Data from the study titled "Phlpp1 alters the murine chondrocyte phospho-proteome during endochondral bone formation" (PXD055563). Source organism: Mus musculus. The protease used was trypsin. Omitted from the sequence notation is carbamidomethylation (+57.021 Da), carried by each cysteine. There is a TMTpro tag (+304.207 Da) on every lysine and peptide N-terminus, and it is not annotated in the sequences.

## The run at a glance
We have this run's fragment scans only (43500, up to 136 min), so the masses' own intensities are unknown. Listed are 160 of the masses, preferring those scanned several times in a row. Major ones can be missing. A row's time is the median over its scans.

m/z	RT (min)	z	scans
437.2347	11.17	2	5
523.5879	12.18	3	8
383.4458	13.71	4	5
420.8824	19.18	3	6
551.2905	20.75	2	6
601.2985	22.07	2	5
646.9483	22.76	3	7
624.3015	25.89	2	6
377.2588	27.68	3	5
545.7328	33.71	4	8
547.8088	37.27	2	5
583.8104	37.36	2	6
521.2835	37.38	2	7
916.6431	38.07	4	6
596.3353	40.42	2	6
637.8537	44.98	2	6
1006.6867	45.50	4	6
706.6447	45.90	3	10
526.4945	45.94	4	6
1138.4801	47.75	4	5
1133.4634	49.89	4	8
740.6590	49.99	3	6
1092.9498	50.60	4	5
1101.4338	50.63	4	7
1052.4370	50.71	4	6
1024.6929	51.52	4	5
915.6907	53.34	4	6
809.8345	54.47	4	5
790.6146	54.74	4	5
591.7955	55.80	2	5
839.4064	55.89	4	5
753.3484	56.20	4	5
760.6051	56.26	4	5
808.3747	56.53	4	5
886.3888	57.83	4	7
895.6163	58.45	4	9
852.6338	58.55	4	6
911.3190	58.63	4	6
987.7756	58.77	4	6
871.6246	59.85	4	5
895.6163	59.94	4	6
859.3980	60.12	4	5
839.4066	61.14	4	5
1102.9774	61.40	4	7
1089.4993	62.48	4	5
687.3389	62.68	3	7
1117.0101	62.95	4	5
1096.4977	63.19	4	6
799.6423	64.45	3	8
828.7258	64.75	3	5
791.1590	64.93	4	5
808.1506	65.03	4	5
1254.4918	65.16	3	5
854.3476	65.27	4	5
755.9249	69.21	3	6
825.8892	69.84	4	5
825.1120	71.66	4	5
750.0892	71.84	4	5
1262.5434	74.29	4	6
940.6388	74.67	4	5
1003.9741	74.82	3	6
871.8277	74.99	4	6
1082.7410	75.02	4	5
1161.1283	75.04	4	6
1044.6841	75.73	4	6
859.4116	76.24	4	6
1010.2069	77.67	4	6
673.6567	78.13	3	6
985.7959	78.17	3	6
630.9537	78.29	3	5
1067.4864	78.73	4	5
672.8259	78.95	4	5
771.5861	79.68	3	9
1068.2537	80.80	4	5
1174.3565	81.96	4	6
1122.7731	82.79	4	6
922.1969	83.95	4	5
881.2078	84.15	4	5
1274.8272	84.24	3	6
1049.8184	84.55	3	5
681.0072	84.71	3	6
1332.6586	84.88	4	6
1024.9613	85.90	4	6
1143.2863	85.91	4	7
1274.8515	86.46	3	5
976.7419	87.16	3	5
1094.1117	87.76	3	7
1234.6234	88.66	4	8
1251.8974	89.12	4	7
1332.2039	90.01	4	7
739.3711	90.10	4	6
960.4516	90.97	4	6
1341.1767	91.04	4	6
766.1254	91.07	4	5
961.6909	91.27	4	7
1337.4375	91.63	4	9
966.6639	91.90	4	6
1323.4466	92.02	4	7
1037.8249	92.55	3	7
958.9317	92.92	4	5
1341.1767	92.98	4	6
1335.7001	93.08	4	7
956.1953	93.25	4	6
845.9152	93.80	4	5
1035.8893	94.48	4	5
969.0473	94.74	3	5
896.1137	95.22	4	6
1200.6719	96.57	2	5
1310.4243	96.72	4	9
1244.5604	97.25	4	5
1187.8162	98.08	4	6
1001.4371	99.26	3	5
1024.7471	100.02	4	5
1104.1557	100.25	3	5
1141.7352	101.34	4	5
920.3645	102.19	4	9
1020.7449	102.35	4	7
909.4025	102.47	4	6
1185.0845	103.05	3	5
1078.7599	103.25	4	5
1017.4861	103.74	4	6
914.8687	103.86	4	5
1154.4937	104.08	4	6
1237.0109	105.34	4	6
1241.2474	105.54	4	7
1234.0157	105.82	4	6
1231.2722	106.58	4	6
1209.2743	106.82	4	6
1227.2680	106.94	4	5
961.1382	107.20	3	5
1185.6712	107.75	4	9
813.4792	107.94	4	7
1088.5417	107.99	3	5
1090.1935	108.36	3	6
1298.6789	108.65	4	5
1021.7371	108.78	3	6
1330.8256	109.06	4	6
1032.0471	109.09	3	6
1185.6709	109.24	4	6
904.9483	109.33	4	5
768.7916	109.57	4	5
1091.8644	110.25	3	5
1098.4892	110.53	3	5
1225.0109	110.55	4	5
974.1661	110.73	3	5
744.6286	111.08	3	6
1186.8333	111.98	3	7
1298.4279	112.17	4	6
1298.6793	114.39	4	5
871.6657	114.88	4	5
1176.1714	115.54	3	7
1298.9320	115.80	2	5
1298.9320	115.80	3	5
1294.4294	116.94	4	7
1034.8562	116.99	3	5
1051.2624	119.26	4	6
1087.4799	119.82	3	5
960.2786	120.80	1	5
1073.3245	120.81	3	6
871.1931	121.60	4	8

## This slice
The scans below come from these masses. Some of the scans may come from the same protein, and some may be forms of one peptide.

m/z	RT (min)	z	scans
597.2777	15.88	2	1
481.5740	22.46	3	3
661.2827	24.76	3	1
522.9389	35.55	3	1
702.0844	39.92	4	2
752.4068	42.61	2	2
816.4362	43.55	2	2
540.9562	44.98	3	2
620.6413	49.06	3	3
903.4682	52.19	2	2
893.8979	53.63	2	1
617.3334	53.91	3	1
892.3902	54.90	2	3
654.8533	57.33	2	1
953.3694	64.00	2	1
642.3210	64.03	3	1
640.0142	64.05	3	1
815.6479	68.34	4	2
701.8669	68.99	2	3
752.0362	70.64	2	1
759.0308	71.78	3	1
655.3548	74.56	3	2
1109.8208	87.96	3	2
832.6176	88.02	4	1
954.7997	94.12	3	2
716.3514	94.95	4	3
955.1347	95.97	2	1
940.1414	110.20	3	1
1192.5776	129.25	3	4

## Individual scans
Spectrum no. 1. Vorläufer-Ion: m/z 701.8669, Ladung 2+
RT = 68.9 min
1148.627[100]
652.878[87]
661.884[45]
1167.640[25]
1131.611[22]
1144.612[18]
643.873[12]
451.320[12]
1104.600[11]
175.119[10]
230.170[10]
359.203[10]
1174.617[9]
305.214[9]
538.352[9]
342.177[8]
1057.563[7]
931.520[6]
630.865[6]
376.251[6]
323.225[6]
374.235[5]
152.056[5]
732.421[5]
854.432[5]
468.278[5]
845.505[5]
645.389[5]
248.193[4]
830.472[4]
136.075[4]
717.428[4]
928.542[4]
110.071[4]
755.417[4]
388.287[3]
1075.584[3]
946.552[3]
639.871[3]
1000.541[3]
Ion assignments: precursor-98^2 at 652.878, y1 at 175.119, y3 at 359.203, tag ion at 305.214, y3-17 at 342.177, y9 at 931.520, b5-98 at 732.421, b6-98 at 845.505, y8 at 830.472, b7-98 at 946.552
Peptide call: S(ph)TGSLLTPSR, 98%
Source protein: Rho GTPase-activating protein 21 (Arhgap21, Q6DFV3)

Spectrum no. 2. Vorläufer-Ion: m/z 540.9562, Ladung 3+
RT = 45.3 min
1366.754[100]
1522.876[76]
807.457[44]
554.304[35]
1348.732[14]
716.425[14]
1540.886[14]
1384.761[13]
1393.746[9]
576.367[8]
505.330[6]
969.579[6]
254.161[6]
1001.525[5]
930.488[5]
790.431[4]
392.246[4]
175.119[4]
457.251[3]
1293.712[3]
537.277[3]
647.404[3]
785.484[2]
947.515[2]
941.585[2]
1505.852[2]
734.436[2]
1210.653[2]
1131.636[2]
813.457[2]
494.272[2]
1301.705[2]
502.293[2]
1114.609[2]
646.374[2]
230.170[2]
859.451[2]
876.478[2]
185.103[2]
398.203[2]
Ion assignments: y7 at 807.457, y5 at 554.304, b5-98 at 716.425, b3 at 576.367, b2 at 505.330, b7-98 at 969.579, y7-17 at 790.431, b1 at 392.246, y1 at 175.119, y4 at 457.251, y5-17 at 537.277, b4 at 647.404, y9-98 at 947.515, y11-98 at 1131.636, b10-98^2 at 646.374, y8-98 at 876.478
Peptide call: SLAAS(ph)PRPPQGR, 99%
Source protein: Dolichol-phosphate mannosyltransferase subunit 1 (Dpm1, O70152)

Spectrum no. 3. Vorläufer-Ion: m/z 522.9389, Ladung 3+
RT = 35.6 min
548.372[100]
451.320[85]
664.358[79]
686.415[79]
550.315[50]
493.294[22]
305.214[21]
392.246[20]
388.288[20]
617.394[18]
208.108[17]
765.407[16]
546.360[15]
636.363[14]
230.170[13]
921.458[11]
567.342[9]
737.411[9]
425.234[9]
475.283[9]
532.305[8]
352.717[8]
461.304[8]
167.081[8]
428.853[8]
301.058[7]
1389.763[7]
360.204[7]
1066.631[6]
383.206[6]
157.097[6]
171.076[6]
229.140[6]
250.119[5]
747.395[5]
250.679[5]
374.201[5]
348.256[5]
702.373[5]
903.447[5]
Ion assignments: y2 at 548.372, y1 at 451.320, b4 at 664.358, b3 at 550.315, b2 at 493.294, tag ion at 305.214, b1 at 392.246, y3-98 at 617.394, b5 at 765.407, a4 at 636.363, b7-98 at 921.458, a5 at 737.411, b2-18 at 475.283, b3-18 at 532.305, y4-98^2 at 352.717, b5-18 at 747.395, y5 at 903.447
Peptide call: STGNTSS(ph)PK, 95%
Source protein: Scm polycomb group protein like 2 (Scml2, B1AVB3)

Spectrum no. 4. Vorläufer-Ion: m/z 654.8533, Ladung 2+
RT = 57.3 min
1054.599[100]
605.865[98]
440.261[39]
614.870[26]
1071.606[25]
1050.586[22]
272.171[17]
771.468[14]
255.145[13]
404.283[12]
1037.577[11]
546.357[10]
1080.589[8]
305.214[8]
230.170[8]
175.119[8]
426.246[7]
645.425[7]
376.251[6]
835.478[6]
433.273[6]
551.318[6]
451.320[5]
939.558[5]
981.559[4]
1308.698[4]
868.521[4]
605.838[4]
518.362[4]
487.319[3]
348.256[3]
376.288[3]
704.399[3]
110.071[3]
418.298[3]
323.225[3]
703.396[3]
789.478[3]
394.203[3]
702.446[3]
Ion assignments: precursor-98^2 at 605.865, y4 at 440.261, y2 at 272.171, b6-98 at 771.468, y2-17 at 255.145, b3 at 546.357, tag ion at 305.214, y1 at 175.119, b4 at 645.425, b1 at 376.251, y9-98 at 835.478, b2 at 433.273, b8-98 at 939.558, precursor at 1308.698, b7-98 at 868.521, a3 at 518.362, a1 at 348.256, b5 at 702.446
Peptide call: AGIVGS(ph)PAPR, 99%
Source protein: Testis-specific Y-encoded-like protein 1 (Tspyl1, O88852)

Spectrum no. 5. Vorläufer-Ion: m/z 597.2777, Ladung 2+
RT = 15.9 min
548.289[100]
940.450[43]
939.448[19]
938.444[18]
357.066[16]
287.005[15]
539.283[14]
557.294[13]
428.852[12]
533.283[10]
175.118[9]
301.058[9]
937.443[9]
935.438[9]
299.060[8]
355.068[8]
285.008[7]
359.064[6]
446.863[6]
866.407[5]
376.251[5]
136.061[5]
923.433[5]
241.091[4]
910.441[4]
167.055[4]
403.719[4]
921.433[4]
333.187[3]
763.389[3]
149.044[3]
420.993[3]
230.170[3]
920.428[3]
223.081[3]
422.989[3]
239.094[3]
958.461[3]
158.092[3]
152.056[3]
Ion assignments: precursor-98^2 at 548.289, y1 at 175.118, b1 at 376.251, y3 at 333.187, b6-98 at 763.389, y1-17 at 158.092
Peptide call: ASS(ph)SGSASR, 30% / AS(ph)SSGSASR, 20% / ASSSGS(ph)ASR, 20% / ASSS(ph)GSASR, 20%
The fragments leave the site open.
Source protein: Microtubule-associated protein RP/EB family member 2 (Mapre2, Q8R001)

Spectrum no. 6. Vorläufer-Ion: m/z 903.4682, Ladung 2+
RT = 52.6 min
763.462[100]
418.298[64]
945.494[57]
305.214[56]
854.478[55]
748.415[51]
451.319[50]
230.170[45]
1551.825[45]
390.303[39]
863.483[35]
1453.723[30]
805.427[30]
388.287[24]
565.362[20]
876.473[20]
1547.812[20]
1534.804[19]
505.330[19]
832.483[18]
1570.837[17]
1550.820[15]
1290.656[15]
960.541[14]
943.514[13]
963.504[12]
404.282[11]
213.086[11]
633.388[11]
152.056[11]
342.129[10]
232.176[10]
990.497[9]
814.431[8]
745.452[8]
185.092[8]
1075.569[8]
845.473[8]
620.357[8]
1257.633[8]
Ion assignments: y4 at 763.462, b1 at 418.298, b6-98 at 945.494, tag ion at 305.214, precursor-98^2 at 854.478, b4 at 748.415, y1 at 451.319, a1 at 390.303, y2 at 565.362, b5 at 876.473, b2 at 505.330, y5-98 at 832.483, y9-98 at 1290.656, y6-98 at 960.541, b3 at 633.388, y4-18 at 745.452, y7-98 at 1075.569, b9-98 at 1257.633
Peptide call: ISQDQS(ph)PTNK, 98%
Source protein: G protein-coupled receptor, family C, group 5, member C (Gprc5c, I7HPW4)

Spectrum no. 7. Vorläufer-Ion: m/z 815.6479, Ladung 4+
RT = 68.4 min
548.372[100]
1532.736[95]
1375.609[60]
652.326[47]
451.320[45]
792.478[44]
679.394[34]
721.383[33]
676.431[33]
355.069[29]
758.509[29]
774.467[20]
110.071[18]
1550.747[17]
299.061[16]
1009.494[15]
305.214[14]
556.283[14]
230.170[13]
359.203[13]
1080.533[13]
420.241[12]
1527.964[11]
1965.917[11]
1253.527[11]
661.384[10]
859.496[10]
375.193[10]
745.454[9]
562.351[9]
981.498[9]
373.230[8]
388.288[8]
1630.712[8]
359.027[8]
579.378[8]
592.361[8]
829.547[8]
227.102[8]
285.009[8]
Ion assignments: y2 at 548.372, b3-98 at 652.326, y1 at 451.320, y4 at 758.509, H immonium at 110.071, b6-98 at 1009.494, tag ion at 305.214, b7-98 at 1080.533, b1 at 420.241, y5 at 829.547
Peptide call: DYS(ph)PPYAPSHQQYSSSHNAPLPK, 90%
Source protein: Zinc finger CCCH domain-containing protein 4 (Zc3h4, Q6ZPZ3)

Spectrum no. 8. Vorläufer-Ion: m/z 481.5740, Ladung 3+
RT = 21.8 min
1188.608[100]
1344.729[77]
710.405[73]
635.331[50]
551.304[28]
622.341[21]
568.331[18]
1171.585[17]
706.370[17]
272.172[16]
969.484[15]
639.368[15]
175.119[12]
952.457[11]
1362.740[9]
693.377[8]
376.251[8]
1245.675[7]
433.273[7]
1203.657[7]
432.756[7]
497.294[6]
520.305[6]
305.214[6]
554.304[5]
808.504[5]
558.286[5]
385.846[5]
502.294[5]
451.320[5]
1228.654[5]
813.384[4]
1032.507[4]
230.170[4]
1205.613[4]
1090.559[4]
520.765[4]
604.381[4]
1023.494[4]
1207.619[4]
Ion assignments: y7-98 at 710.405, b4 at 635.331, y5-98 at 568.331, b5 at 706.370, y2 at 272.172, y10-98 at 969.484, y6-98 at 639.368, y1 at 175.119, b1 at 376.251, b2 at 433.273, y4-98 at 497.294, b3 at 520.305, tag ion at 305.214, b3-18 at 502.294
Peptide call: AGSDAAAS(ph)RPR, 99%
Source protein: Large ribosomal subunit protein eL6 (Rpl6, P47911)

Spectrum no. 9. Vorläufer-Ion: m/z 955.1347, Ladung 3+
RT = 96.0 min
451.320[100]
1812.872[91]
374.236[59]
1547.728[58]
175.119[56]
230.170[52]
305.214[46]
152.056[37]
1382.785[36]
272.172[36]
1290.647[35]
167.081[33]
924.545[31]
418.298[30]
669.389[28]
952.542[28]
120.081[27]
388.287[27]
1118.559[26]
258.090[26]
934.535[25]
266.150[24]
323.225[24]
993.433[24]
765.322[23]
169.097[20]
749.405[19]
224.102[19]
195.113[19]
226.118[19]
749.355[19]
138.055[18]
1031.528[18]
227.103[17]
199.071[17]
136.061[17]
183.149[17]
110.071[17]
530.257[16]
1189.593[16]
Ion assignments: y17 at 1812.872, y14 at 1547.728, y1 at 175.119, tag ion at 305.214, y2 at 272.172, y12 at 1290.647, b4-98 at 669.389, b7-98 at 952.542, y10 at 1118.559, internal-PPA at 266.150, b4-18 at 749.355, y9 at 1031.528, y11 at 1189.593
Peptide call: S(ph)PPTPSVPPAPCTASATCSLLNPR selected as M+1, 90%
Source protein: Polynucleotide 5'-hydroxyl-kinase NOL9 (Nol9, Q3TZX8)

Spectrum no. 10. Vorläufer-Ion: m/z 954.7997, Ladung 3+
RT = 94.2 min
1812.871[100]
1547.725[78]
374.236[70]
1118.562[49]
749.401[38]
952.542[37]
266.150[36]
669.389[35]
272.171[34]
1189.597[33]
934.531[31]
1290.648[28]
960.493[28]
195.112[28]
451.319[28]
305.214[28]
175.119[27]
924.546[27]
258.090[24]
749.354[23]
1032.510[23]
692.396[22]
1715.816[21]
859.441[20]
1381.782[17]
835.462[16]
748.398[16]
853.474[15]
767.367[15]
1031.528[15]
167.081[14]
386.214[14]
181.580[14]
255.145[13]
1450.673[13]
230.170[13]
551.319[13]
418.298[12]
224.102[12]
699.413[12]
Ion assignments: y17 at 1812.871, y14 at 1547.725, y10 at 1118.562, b7-98 at 952.542, internal-PPA at 266.150, b4-98 at 669.389, y2 at 272.171, y11 at 1189.597, y12 at 1290.648, y8 at 960.493, internal-PP at 195.112, tag ion at 305.214, y1 at 175.119, internal-PC at 258.090, b4-18 at 749.354, b7-18 at 1032.510, y16 at 1715.816, y7 at 859.441, b6-98 at 853.474, b4 at 767.367, y9 at 1031.528, y3 at 386.214, y2-17 at 255.145, y13 at 1450.673, y6 at 699.413
Peptide call: S(ph)PPTPSVPPAPCTASATCSLLNPR, 98%
Source protein: Polynucleotide 5'-hydroxyl-kinase NOL9 (Nol9, Q3TZX8)

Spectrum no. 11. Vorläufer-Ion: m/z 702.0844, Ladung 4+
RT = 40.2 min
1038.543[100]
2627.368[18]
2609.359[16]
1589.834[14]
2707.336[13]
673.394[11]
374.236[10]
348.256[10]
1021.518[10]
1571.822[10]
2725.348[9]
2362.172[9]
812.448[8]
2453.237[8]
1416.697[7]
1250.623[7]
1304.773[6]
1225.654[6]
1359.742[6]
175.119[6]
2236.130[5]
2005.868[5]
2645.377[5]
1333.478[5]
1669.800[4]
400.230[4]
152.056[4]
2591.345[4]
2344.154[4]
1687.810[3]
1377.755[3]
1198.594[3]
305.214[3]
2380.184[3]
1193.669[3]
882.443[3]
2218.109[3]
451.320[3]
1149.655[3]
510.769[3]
Ion assignments: y8 at 1038.543, y8-17 at 1021.518, y6 at 812.448, y12-98 at 1416.697, y10 at 1250.623, y1 at 175.119, y19-98 at 2236.130, b12-98 at 1669.800, y3 at 400.230, tag ion at 305.214, b8-98 at 1193.669, y8-18^2 at 510.769
Peptide call: S(ph)PITTNHRPS(ph)PDPEQQRPQR, 90%
Source protein: Transcription factor ETV6 (Etv6, P97360)

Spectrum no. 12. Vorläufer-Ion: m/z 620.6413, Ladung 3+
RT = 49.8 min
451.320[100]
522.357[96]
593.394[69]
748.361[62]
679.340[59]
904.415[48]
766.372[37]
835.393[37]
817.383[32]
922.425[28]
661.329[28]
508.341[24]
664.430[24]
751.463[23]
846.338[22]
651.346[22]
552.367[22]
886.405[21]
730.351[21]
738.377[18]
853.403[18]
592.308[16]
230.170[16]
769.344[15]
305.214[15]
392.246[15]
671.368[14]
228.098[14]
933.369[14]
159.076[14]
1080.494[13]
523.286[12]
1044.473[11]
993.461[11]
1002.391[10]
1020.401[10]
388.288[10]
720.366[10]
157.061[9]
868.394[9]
Ion assignments: y1 at 451.320, y2 at 522.357, y3 at 593.394, b4-98 at 679.340, b5-98 at 766.372, y4 at 664.430, y5 at 751.463, b5-18 at 846.338, b6-98 at 853.403, b3-98 at 592.308, tag ion at 305.214, b1 at 392.246, b6-18 at 933.369, internal-SA at 159.076, b2 at 523.286, b7-18 at 1020.401
Peptide call: SMS(ph)SSSSASAAAK, 85% / SMSS(ph)SSSASAAAK, 15%
The fragments leave the site open.
Source protein: Hydroxyacyl-coenzyme A dehydrogenase, mitochondrial (Hadh, Q61425)

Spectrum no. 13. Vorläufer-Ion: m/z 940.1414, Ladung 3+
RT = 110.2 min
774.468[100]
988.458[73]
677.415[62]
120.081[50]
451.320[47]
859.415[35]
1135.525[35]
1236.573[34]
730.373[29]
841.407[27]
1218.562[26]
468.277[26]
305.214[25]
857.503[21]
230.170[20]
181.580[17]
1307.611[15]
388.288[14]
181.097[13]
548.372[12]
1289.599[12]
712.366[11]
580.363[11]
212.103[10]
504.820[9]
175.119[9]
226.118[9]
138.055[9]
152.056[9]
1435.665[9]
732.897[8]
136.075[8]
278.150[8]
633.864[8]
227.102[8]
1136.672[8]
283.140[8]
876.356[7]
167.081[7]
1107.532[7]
Ion assignments: y4 at 774.468, b5 at 988.458, y3 at 677.415, F immonium at 120.081, y1 at 451.320, b4 at 859.415, b6 at 1135.525, b7 at 1236.573, b3 at 730.373, b4-18 at 841.407, b7-18 at 1218.562, b1 at 468.277, tag ion at 305.214, y5-98 at 857.503, b8 at 1307.611, b8-18 at 1289.599, b3-18 at 712.366, y2 at 580.363, b9 at 1435.665, Y immonium at 136.075, internal-PE at 227.102, a6 at 1107.532
Peptide call: YFDEEFTAQTITIT(ph)PPEK, 95%
Source protein: RAC-gamma serine/threonine-protein kinase (Akt3, Q9WUA6)

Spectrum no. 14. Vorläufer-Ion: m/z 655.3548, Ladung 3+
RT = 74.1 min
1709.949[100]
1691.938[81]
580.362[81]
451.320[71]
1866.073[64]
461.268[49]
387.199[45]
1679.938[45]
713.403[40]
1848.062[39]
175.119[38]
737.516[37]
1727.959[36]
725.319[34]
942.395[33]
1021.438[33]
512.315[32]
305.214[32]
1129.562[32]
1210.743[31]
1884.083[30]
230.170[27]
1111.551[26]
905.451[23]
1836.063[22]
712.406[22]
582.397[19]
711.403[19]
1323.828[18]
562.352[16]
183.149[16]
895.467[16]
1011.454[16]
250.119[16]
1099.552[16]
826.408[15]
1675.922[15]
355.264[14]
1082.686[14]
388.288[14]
Ion assignments: y3 at 387.199, y1 at 175.119, b1 at 737.516, tag ion at 305.214, y10-98 at 1129.562, b5 at 1210.743, b6 at 1323.828, b10^2 at 895.467, b4 at 1082.686
Peptide call: KPTFQLSS(ph)PDR, 85% / KPTFQLS(ph)SPDR, 15%
The fragments leave the site open.
Source protein: Deoxynucleotidyltransferase terminal-interacting protein 2 (Dnttip2, Q8R2M2)

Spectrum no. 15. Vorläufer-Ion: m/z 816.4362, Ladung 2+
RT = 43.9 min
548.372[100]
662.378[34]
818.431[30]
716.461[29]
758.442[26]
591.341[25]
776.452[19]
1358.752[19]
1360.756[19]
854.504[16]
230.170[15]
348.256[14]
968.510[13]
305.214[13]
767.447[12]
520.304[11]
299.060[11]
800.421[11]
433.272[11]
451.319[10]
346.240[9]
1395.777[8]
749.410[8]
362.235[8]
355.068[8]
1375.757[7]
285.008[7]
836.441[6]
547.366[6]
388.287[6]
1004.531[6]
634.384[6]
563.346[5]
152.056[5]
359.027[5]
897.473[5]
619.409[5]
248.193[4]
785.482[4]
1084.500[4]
Ion assignments: y2 at 548.372, b5 at 662.378, b7-98 at 818.431, y4 at 716.461, b4 at 591.341, tag ion at 305.214, precursor-98^2 at 767.447, b3 at 520.304, b2 at 433.272, y1 at 451.319, b6 at 749.410, b1 at 362.235, a5 at 634.384, a4 at 563.346, y3 at 619.409, y5-98 at 785.482, b9 at 1084.500
Peptide call: GASAASS(ph)PAPK, 99%
Source protein: H1.10 linker histone (H1f10, A0A991ENW0)

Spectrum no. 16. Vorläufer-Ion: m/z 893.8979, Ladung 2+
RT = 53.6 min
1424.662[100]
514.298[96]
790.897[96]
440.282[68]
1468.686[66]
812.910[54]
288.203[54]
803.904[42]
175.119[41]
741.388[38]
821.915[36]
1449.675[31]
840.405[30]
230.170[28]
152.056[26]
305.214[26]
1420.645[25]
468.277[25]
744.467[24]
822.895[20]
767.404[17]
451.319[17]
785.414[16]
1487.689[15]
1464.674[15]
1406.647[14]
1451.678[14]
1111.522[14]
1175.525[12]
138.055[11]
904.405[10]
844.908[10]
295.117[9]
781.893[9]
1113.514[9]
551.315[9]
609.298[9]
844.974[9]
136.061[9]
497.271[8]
Ion assignments: y4 at 514.298, a1 at 440.282, y2 at 288.203, y1 at 175.119, b5-64 at 840.405, tag ion at 305.214, b1 at 468.277, y7-98 at 785.414, b8-98 at 1175.525, b5 at 904.405, precursor-98^2 at 844.908, b2-64 at 551.315, y4-17 at 497.271
Peptide call: YM(ox)SSDTTS(ph)PELR, 60% / YM(ox)SSDT(ph)TSPELR, 20% / YM(ox)SSDTT(ph)SPELR, 5%
The fragments leave the site open.
Source protein: Paired amphipathic helix protein Sin3a (Sin3a, Q60520)

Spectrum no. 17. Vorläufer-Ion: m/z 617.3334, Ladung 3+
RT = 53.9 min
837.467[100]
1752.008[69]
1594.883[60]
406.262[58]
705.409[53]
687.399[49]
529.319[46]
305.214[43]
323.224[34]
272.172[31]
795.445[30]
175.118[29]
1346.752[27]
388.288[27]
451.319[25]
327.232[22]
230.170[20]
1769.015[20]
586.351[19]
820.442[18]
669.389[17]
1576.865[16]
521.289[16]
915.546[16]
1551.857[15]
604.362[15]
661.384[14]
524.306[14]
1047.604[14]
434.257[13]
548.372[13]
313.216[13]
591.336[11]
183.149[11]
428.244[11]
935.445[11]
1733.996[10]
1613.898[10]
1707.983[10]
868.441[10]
Ion assignments: y7-98 at 837.467, b1 at 406.262, b4 at 705.409, b4-18 at 687.399, y4 at 529.319, tag ion at 305.214, y1 at 175.118, y12-98 at 1346.752, b3-18 at 586.351, b6 at 915.546, b3 at 604.362, y9-98^2 at 524.306, y9-98 at 1047.604, y7 at 935.445
Peptide call: TPTTPLPQT(ph)PTRR, 98%
Source protein: Fibroblast growth factor receptor substrate 2 (Frs2, Q8C180)

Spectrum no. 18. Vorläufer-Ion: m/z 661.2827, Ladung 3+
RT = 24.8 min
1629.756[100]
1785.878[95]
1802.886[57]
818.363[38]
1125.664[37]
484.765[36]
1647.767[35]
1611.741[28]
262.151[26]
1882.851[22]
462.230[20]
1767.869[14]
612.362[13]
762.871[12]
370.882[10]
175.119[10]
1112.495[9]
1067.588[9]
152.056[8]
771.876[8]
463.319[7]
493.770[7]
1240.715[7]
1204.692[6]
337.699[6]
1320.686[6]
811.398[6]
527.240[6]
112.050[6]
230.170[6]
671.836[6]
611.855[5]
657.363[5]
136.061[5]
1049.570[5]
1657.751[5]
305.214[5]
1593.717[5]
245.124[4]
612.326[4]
Ion assignments: y8 at 818.363, y2 at 262.151, y4 at 462.230, y1 at 175.119, y11-98 at 1112.495, b4-98^2 at 337.699, tag ion at 305.214, y2-17 at 245.124
Peptide call: S(ph)GSRPQS(ph)PSGDAESR, 50% / SGS(ph)RPQS(ph)PSGDAESR, 40%
The fragments leave the site open.
Source protein: Kelch repeat and BTB domain-containing protein 11 (Kbtbd11, Q8BNW9)

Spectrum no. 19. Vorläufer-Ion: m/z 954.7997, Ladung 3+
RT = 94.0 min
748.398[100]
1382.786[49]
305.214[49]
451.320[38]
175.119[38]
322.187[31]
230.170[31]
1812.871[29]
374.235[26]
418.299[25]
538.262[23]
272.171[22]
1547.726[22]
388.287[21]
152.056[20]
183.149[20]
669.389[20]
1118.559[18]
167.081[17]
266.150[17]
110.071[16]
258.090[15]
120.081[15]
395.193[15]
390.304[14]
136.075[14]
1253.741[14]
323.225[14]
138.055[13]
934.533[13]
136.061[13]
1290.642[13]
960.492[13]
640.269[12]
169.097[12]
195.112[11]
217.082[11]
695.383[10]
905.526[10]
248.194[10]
Same precursor as scan 10 and at about the same time. Recurring here: scan 10's y1, y2, y8, y10, y12, y14 and y17.
Ion assignments: tag ion at 305.214, y1 at 175.119, y17 at 1812.871, y2 at 272.171, y14 at 1547.726, b4-98 at 669.389, y10 at 1118.559, y12 at 1290.642, y8 at 960.492
Peptide call: S(ph)PPTPSVPPAPCTASATCSLLNPR, 75% / SPPT(ph)PSVPPAPCTASATCSLLNPR, 15%
The fragments leave the site open.
Source protein: Polynucleotide 5'-hydroxyl-kinase NOL9 (Nol9, Q3TZX8)

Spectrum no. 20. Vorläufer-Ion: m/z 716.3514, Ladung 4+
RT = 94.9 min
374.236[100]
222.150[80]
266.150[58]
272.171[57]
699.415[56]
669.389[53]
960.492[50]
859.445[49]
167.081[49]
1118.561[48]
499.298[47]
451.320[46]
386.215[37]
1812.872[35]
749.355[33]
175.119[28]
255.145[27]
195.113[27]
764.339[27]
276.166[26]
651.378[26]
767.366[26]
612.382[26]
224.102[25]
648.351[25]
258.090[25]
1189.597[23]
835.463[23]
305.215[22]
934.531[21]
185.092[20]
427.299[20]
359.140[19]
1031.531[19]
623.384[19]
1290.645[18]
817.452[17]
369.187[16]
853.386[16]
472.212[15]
The same neutral mass as scan 10, in a different charge state. Recurring here: scan 10's y6, y7, y8, y9, y10, y11, y12 and y17.
Ion assignments: internal-PPA at 266.150, y2 at 272.171, y6 at 699.415, b4-98 at 669.389, y8 at 960.492, y7 at 859.445, internal-PS-18 at 167.081, y10 at 1118.561, y4 at 499.298, y3 at 386.215, y17 at 1812.872, b4-18 at 749.355, y1 at 175.119, y2-17 at 255.145, internal-PP at 195.113, b4 at 767.366, y5 at 612.382, internal-PC at 258.090, y11 at 1189.597, tag ion at 305.215, internal-PS at 185.092, internal-PCT at 359.140, y9 at 1031.531, y12 at 1290.645, y3-17 at 369.187, b1 at 472.212
Peptide call: S(ph)PPTPSVPPAPCTASATCSLLNPR, 99%
Source protein: Polynucleotide 5'-hydroxyl-kinase NOL9 (Nol9, Q3TZX8)

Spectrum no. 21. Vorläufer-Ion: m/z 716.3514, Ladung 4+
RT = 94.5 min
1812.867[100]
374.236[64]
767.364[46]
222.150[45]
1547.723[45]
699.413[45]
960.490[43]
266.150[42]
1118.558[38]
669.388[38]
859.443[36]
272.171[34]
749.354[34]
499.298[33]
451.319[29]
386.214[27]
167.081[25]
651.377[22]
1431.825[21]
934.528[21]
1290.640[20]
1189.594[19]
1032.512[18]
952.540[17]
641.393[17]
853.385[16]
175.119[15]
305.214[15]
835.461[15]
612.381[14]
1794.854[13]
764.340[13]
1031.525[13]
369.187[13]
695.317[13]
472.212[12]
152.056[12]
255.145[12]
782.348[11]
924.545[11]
Same precursor as scan 20 and at about the same time. The peaks in common include scan 20's y6, y7, y8, y9, y10, y11, y12 and y17.
Ion assignments: y17 at 1812.867, b4 at 767.364, y14 at 1547.723, y6 at 699.413, y8 at 960.490, internal-PPA at 266.150, y10 at 1118.558, b4-98 at 669.388, y7 at 859.443, y2 at 272.171, b4-18 at 749.354, y4 at 499.298, y3 at 386.214, y12 at 1290.640, y11 at 1189.594, b7-18 at 1032.512, b7-98 at 952.540, y1 at 175.119, tag ion at 305.214, y5 at 612.381, y17-18 at 1794.854, y9 at 1031.525, y3-17 at 369.187, b1 at 472.212, y2-17 at 255.145
Peptide call: S(ph)PPTPSVPPAPCTASATCSLLNPR, 99%
Source protein: Polynucleotide 5'-hydroxyl-kinase NOL9 (Nol9, Q3TZX8)

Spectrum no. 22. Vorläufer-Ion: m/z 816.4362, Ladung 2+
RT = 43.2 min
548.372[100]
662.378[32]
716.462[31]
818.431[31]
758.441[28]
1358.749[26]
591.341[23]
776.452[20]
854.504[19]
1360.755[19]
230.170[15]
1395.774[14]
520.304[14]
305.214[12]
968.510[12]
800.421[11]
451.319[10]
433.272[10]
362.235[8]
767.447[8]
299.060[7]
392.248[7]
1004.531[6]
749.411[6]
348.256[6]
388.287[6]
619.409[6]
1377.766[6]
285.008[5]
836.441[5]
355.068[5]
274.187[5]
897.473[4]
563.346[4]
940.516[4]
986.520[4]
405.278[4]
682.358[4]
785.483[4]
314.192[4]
The same precursor as scan 15. Shared peaks include scan 15's b3, b4, b5, b6, y1, y2, y3 and y4.
Ion assignments: y2 at 548.372, b5 at 662.378, y4 at 716.462, b7-98 at 818.431, b4 at 591.341, b3 at 520.304, tag ion at 305.214, y1 at 451.319, b2 at 433.272, b1 at 362.235, precursor-98^2 at 767.447, b6 at 749.411, y3 at 619.409, a4 at 563.346, b9-98 at 986.520, a2 at 405.278, y5-98 at 785.483
Peptide call: GASAASS(ph)PAPK, 99%
Source protein: H1.10 linker histone (H1f10, A0A991ENW0)

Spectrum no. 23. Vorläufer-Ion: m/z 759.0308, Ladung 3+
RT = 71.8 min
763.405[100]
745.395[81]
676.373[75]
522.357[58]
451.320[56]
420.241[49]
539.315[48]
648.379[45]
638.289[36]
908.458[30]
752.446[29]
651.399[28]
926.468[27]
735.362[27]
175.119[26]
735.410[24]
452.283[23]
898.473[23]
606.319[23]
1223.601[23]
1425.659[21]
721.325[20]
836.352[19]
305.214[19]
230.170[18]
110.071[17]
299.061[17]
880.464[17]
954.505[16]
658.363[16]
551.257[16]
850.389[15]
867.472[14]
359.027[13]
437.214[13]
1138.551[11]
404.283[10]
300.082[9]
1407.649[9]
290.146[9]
Ion assignments: b4 at 763.405, b4-18 at 745.395, b3 at 676.373, y2 at 522.357, y1 at 451.320, b2 at 539.315, a3 at 648.379, b5-18 at 908.458, y4 at 752.446, y3 at 651.399, b5 at 926.468, a4 at 735.410, b1 at 452.283, a5 at 898.473, b8-98 at 1223.601, b10-98 at 1425.659, tag ion at 305.214, H immonium at 110.071, y6 at 954.505, b3-18 at 658.363, y5 at 867.472, y8-98 at 1138.551
Peptide call: FSHSYLS(ph)DSDTEAK, 95%
Source protein: Unconventional myosin-XVIIIa (Myo18a, Q9JMH9)

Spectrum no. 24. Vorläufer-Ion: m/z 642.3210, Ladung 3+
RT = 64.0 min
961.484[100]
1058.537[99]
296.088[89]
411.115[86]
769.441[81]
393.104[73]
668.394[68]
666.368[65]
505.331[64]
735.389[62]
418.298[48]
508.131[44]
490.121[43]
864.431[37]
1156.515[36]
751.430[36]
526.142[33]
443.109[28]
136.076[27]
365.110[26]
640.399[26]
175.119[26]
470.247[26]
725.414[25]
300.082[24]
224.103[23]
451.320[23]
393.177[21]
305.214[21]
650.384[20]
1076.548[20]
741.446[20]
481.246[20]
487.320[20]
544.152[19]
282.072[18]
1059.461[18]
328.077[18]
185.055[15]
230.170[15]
Ion assignments: y9-98 at 961.484, y10-98 at 1058.537, b4 at 769.441, b3 at 668.394, y6 at 666.368, b2 at 505.331, y7-98 at 735.389, b1 at 418.298, y8-98 at 864.431, y10 at 1156.515, b4-18 at 751.430, Y immonium at 136.076, a3 at 640.399, y1 at 175.119, y4 at 470.247, tag ion at 305.214, b3-18 at 650.384, a4 at 741.446, y9-98^2 at 481.246, b2-18 at 487.320, y9 at 1059.461
Peptide call: ISYTPPES(ph)PVASHR, 99%
Source protein: Transcription factor ETV6 (Etv6, P97360)

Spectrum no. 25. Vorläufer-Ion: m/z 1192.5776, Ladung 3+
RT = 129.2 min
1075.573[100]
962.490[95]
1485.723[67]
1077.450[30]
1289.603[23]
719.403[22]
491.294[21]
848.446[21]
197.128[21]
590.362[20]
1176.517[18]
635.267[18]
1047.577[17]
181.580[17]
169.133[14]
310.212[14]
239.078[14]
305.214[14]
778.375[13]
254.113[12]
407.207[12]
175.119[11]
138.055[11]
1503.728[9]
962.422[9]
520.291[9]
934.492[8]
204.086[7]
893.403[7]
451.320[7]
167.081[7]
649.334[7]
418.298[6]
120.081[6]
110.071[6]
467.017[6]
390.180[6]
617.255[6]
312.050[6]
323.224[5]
Ion assignments: b6 at 1075.573, b5 at 962.490, y13-98 at 1485.723, y9-98 at 1077.450, y11-98 at 1289.603, b3 at 719.403, b1 at 491.294, b4 at 848.446, internal-PV at 197.128, b2 at 590.362, y10-98 at 1176.517, internal-PSSFTD at 635.267, a6 at 1047.577, internal-PV-28 at 169.133, internal-LPV at 310.212, tag ion at 305.214, y6 at 778.375, y3 at 407.207, y1 at 175.119, y8-98 at 962.422, y4 at 520.291, a5 at 934.492, y7 at 893.403, y5 at 649.334, F immonium at 120.081, y3-17 at 390.180
Peptide call: WVEENIPSSFTDVALPVLVDS(ph)DEEIMTR, 99%
Source protein: Transmembrane protein 87B (Tmem87b, Q8BKU8)

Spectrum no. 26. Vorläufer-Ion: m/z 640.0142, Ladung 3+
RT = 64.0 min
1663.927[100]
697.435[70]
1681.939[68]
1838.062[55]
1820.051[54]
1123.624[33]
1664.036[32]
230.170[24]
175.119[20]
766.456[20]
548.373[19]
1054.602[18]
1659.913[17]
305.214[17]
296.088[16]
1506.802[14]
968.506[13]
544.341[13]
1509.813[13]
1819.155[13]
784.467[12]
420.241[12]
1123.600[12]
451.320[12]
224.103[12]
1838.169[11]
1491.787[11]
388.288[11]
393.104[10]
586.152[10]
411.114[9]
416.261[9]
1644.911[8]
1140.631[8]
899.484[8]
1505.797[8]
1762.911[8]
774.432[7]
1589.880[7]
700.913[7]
Ion assignments: y6 at 697.435, b5-98 at 1123.624, y1 at 175.119, y7-98 at 766.456, b4 at 1054.602, tag ion at 305.214, b1 at 420.241, y3 at 416.261, y10-98^2 at 700.913
Peptide call: DKSDS(ph)PAIQLR, 75% / DKS(ph)DSPAIQLR, 20%
The fragments leave the site open.
Source protein: Paired amphipathic helix protein Sin3a (Sin3a, Q60520)

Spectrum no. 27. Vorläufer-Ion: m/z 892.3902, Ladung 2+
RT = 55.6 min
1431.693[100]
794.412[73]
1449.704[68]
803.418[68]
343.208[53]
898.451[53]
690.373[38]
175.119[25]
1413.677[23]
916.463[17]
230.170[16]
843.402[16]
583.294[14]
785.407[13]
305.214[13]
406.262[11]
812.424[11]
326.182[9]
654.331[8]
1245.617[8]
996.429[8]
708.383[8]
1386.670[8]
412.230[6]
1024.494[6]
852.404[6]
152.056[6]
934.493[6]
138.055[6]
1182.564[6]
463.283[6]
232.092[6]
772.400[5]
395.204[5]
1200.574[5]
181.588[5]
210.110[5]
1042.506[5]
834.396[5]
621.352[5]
Ion assignments: y3 at 343.208, y9-98 at 898.451, b5-98 at 690.373, y1 at 175.119, precursor-98^2 at 843.402, y6-98 at 583.294, tag ion at 305.214, b1 at 406.262, y3-17 at 326.182, y7-98 at 654.331, y9 at 996.429, y4-98 at 412.230, b7-98 at 934.493, b2 at 463.283, b4 at 621.352
Peptide call: TGTGS(ph)PFAGNS(ph)PAR, 90% / TGT(ph)GSPFAGNS(ph)PAR, 5%
The fragments leave the site open.
Source protein: Zinc finger CCCH domain-containing protein 4 (Zc3h4, Q6ZPZ3)

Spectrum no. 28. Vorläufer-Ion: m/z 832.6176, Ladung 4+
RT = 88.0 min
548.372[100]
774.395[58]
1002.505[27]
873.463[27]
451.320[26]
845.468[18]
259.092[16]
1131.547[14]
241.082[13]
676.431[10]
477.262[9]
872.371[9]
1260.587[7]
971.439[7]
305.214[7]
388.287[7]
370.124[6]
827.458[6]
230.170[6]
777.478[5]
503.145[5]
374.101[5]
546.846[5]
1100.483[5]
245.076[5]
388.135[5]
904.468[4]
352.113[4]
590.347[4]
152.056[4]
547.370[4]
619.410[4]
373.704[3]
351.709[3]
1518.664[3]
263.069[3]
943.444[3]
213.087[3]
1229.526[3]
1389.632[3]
Ion assignments: y2 at 548.372, b5-98 at 774.395, b7-98 at 1002.505, b6-98 at 873.463, y1 at 451.320, internal-EE at 259.092, b8-98 at 1131.547, internal-EE-18 at 241.082, y4 at 676.431, b2 at 477.262, b5 at 872.371, b9-98 at 1260.587, b6 at 971.439, tag ion at 305.214, internal-EEE-18 at 370.124, y5 at 777.478, b7 at 1100.483, internal-DE at 245.076, internal-EEE at 388.135, b3 at 590.347, y3 at 619.410, b11-98 at 1518.664, internal-M(ox)D at 263.069, a6 at 943.444, b8 at 1229.526, b10-98 at 1389.632
Peptide call: GDLS(ph)DVEEEEEEEM(ox)DVDEATGAPK, 99%
Source protein: Paired amphipathic helix protein Sin3a (Sin3a, Q60520)

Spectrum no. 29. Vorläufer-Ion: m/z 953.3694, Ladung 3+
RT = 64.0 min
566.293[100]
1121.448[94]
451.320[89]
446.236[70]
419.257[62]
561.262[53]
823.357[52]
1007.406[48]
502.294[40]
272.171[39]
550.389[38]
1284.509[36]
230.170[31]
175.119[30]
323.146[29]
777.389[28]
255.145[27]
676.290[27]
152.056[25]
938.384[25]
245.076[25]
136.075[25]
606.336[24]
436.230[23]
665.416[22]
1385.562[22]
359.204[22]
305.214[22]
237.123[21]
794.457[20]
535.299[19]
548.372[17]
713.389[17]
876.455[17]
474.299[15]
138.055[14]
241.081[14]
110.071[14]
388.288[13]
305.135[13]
Ion assignments: b2 at 566.293, y10-98 at 1121.448, y4 at 446.236, b1 at 419.257, y5 at 561.262, y7 at 823.357, y9-98 at 1007.406, b2-64 at 502.294, y2 at 272.171, y11-98 at 1284.509, y1 at 175.119, b4 at 777.389, y2-17 at 255.145, y6 at 676.290, y8 at 938.384, Y immonium at 136.075, y12-98 at 1385.562, y3 at 359.204, tag ion at 305.214, b4-64 at 713.389, b5 at 876.455
Peptide call: NM(ox)PNVS(ph)DSETYNS(ph)DFDDSSPR selected as M+1, 60% / NM(ox)PNVSDS(ph)ETYNS(ph)DFDDSSPR selected as M+1, 35%
The fragments leave the site open.
Source protein: Deoxynucleotidyltransferase terminal-interacting protein 2 (Dnttip2, Q8R2M2)

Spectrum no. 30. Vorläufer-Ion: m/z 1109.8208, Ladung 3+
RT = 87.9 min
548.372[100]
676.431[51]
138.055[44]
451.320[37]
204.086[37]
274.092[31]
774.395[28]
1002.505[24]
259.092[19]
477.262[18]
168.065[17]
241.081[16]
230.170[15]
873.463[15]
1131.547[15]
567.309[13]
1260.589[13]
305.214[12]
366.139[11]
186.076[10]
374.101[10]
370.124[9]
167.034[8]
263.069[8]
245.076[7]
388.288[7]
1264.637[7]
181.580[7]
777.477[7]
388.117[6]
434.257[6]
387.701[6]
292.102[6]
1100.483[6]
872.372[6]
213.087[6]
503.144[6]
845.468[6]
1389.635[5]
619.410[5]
The same neutral mass as scan 28, in a different charge state and at about the same time. Shared peaks include scan 28's b2, b5, b7, y1, y2, y3, y4 and y5.
Ion assignments: y2 at 548.372, y4 at 676.431, y1 at 451.320, b5-98 at 774.395, b7-98 at 1002.505, internal-EE at 259.092, b2 at 477.262, internal-EE-18 at 241.081, b6-98 at 873.463, b8-98 at 1131.547, b9-98 at 1260.589, tag ion at 305.214, internal-M(ox)D at 263.069, internal-DE at 245.076, y5 at 777.477, b7 at 1100.483, b5 at 872.372, b10-98 at 1389.635, y3 at 619.410
Peptide call: GDLS(ph)DVEEEEEEEM(ox)DVDEATGAPK, 99%
Source protein: Paired amphipathic helix protein Sin3a (Sin3a, Q60520)

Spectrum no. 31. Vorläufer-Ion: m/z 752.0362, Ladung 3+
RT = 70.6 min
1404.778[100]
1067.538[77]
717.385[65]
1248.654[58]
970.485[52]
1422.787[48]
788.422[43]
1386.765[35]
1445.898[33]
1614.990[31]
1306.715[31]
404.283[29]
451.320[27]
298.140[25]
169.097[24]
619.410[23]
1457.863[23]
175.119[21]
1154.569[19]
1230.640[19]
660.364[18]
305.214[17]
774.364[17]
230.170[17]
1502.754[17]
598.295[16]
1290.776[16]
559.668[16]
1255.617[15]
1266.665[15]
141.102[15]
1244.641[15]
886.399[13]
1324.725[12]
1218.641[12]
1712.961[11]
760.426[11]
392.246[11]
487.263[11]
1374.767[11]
Ion assignments: y9 at 1067.538, b5-98 at 717.385, y8 at 970.485, b6-98 at 788.422, y1 at 175.119, y10 at 1154.569, b4-98 at 660.364, tag ion at 305.214, y6 at 774.364, y11 at 1255.617, b6 at 886.399, b1 at 392.246
Peptide call: SAS(ph)QGALTSPPVSFNNHR, 95%
Source protein: Rho GTPase-activating protein 21 (Arhgap21, Q6DFV3)

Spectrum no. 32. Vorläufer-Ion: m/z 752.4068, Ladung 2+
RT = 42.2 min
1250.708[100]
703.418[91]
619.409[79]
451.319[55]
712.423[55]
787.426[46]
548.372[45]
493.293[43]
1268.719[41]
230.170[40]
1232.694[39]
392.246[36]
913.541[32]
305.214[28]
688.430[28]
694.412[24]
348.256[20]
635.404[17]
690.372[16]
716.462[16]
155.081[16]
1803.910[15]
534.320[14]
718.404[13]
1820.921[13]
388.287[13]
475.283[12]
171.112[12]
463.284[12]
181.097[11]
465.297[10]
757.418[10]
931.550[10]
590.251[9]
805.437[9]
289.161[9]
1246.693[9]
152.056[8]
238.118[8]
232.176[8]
Relative to scan 15, this peptide measures about 128.06 Da lighter. Shared peaks include that scan's y1, y2, y3 and y4. Moved by the same mass: scan 15's b3 to 392.246 (b1 here), b4 to 463.284 (b2 here), b5 to 534.320 (b3 here).
Ion assignments: precursor-98^2 at 703.418, y3 at 619.409, y1 at 451.319, b6-98 at 787.426, y2 at 548.372, b1 at 392.246, tag ion at 305.214, b5-98 at 690.372, y4 at 716.462, b3 at 534.320, b2 at 463.284
Peptide call: SAASS(ph)PAPK, 60% / SAAS(ph)SPAPK, 40%
The fragments leave the site open.
Source protein: H1.10 linker histone (H1f10, A0A991ENW0)

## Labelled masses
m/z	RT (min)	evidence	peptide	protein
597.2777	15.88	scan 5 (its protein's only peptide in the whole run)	ASS(ph)SGSASR (site uncertain)	Mapre2 (rests on one peptide)
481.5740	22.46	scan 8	AGSDAAAS(ph)RPR	Rpl6
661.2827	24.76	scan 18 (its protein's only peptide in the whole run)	S(ph)GSRPQS(ph)PSGDAESR (site uncertain)	Kbtbd11 (rests on one peptide)
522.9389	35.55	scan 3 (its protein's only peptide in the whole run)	STGNTSS(ph)PK	Scml2 (rests on one peptide)
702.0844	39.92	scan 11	S(ph)PITTNHRPS(ph)PDPEQQRPQR	Etv6
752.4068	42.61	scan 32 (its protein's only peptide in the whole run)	SAASS(ph)PAPK (site uncertain)	H1f10 (rests on one peptide)
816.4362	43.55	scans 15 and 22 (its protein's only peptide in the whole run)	GASAASS(ph)PAPK	H1f10 (rests on one peptide)
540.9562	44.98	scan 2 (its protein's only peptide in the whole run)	SLAAS(ph)PRPPQGR	Dpm1 (rests on one peptide)
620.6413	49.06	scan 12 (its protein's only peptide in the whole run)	SMS(ph)SSSSASAAAK (site uncertain)	Hadh (rests on one peptide)
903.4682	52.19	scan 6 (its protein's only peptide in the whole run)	ISQDQS(ph)PTNK	Gprc5c (rests on one peptide)
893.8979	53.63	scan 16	YM(ox)SSDTTS(ph)PELR (site uncertain)	Sin3a
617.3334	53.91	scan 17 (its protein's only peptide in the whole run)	TPTTPLPQT(ph)PTRR	Frs2 (rests on one peptide)
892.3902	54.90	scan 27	TGTGS(ph)PFAGNS(ph)PAR (site uncertain)	Zc3h4
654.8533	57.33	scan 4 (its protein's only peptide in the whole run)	AGIVGS(ph)PAPR	Tspyl1 (rests on one peptide)
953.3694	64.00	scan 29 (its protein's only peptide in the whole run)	NM(ox)PNVS(ph)DSETYNS(ph)DFDDSSPR selected as M+1 (site uncertain)	Dnttip2 (rests on one peptide)
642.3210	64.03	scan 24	ISYTPPES(ph)PVASHR	Etv6
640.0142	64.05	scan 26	DKSDS(ph)PAIQLR (site uncertain)	Sin3a
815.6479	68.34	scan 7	DYS(ph)PPYAPSHQQYSSSHNAPLPK	Zc3h4
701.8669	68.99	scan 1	S(ph)TGSLLTPSR	Arhgap21
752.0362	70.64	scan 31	SAS(ph)QGALTSPPVSFNNHR	Arhgap21
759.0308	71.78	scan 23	FSHSYLS(ph)DSDTEAK	Myo18a
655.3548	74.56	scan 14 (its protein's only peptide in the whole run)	KPTFQLSS(ph)PDR (site uncertain)	Dnttip2 (rests on one peptide)
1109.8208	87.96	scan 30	GDLS(ph)DVEEEEEEEM(ox)DVDEATGAPK	Sin3a
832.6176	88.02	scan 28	GDLS(ph)DVEEEEEEEM(ox)DVDEATGAPK	Sin3a
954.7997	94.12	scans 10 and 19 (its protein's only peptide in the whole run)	S(ph)PPTPSVPPAPCTASATCSLLNPR	Nol9 (rests on one peptide)
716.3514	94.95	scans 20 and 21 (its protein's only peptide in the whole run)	S(ph)PPTPSVPPAPCTASATCSLLNPR	Nol9 (rests on one peptide)
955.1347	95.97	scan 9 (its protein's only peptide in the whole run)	S(ph)PPTPSVPPAPCTASATCSLLNPR selected as M+1	Nol9 (rests on one peptide)
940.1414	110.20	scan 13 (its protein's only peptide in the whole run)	YFDEEFTAQTITIT(ph)PPEK	Akt3 (rests on one peptide)
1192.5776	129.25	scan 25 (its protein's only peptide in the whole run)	WVEENIPSSFTDVALPVLVDS(ph)DEEIMTR	Tmem87b (rests on one peptide)

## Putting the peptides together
- Scans 1 and 31: 2 peptides of Rho GTPase-activating protein 21 (Arhgap21, Q6DFV3). These scans cover residues 470-487 and 1729-1738 of its 1945 residues.
- Scans 7 and 27: 2 peptides of Zinc finger CCCH domain-containing protein 4 (Zc3h4, Q6ZPZ3). These scans cover residues 157-179 and 1266-1279 of its 1304 residues.
- Scans 11 and 24: 2 peptides of Transcription factor ETV6 (Etv6, P97360). These scans cover residues 15-28 and 185-204 of its 485 residues.
- Scans 14 and 29: 2 peptides of Deoxynucleotidyltransferase terminal-interacting protein 2 (Dnttip2, Q8R2M2). These scans cover residues 243-263 and 346-356 of its 758 residues.
- Scans 15, 22 and 32: 2 peptides of H1.10 linker histone (H1f10, A0A991ENW0). These scans cover residues 179-189 of its 239 residues.
- Scans 16, 26, 28 and 30: 3 peptides of Paired amphipathic helix protein Sin3a (Sin3a, Q60520). These scans cover residues 830-853, 937-947 and 1106-1117 of its 1274 residues.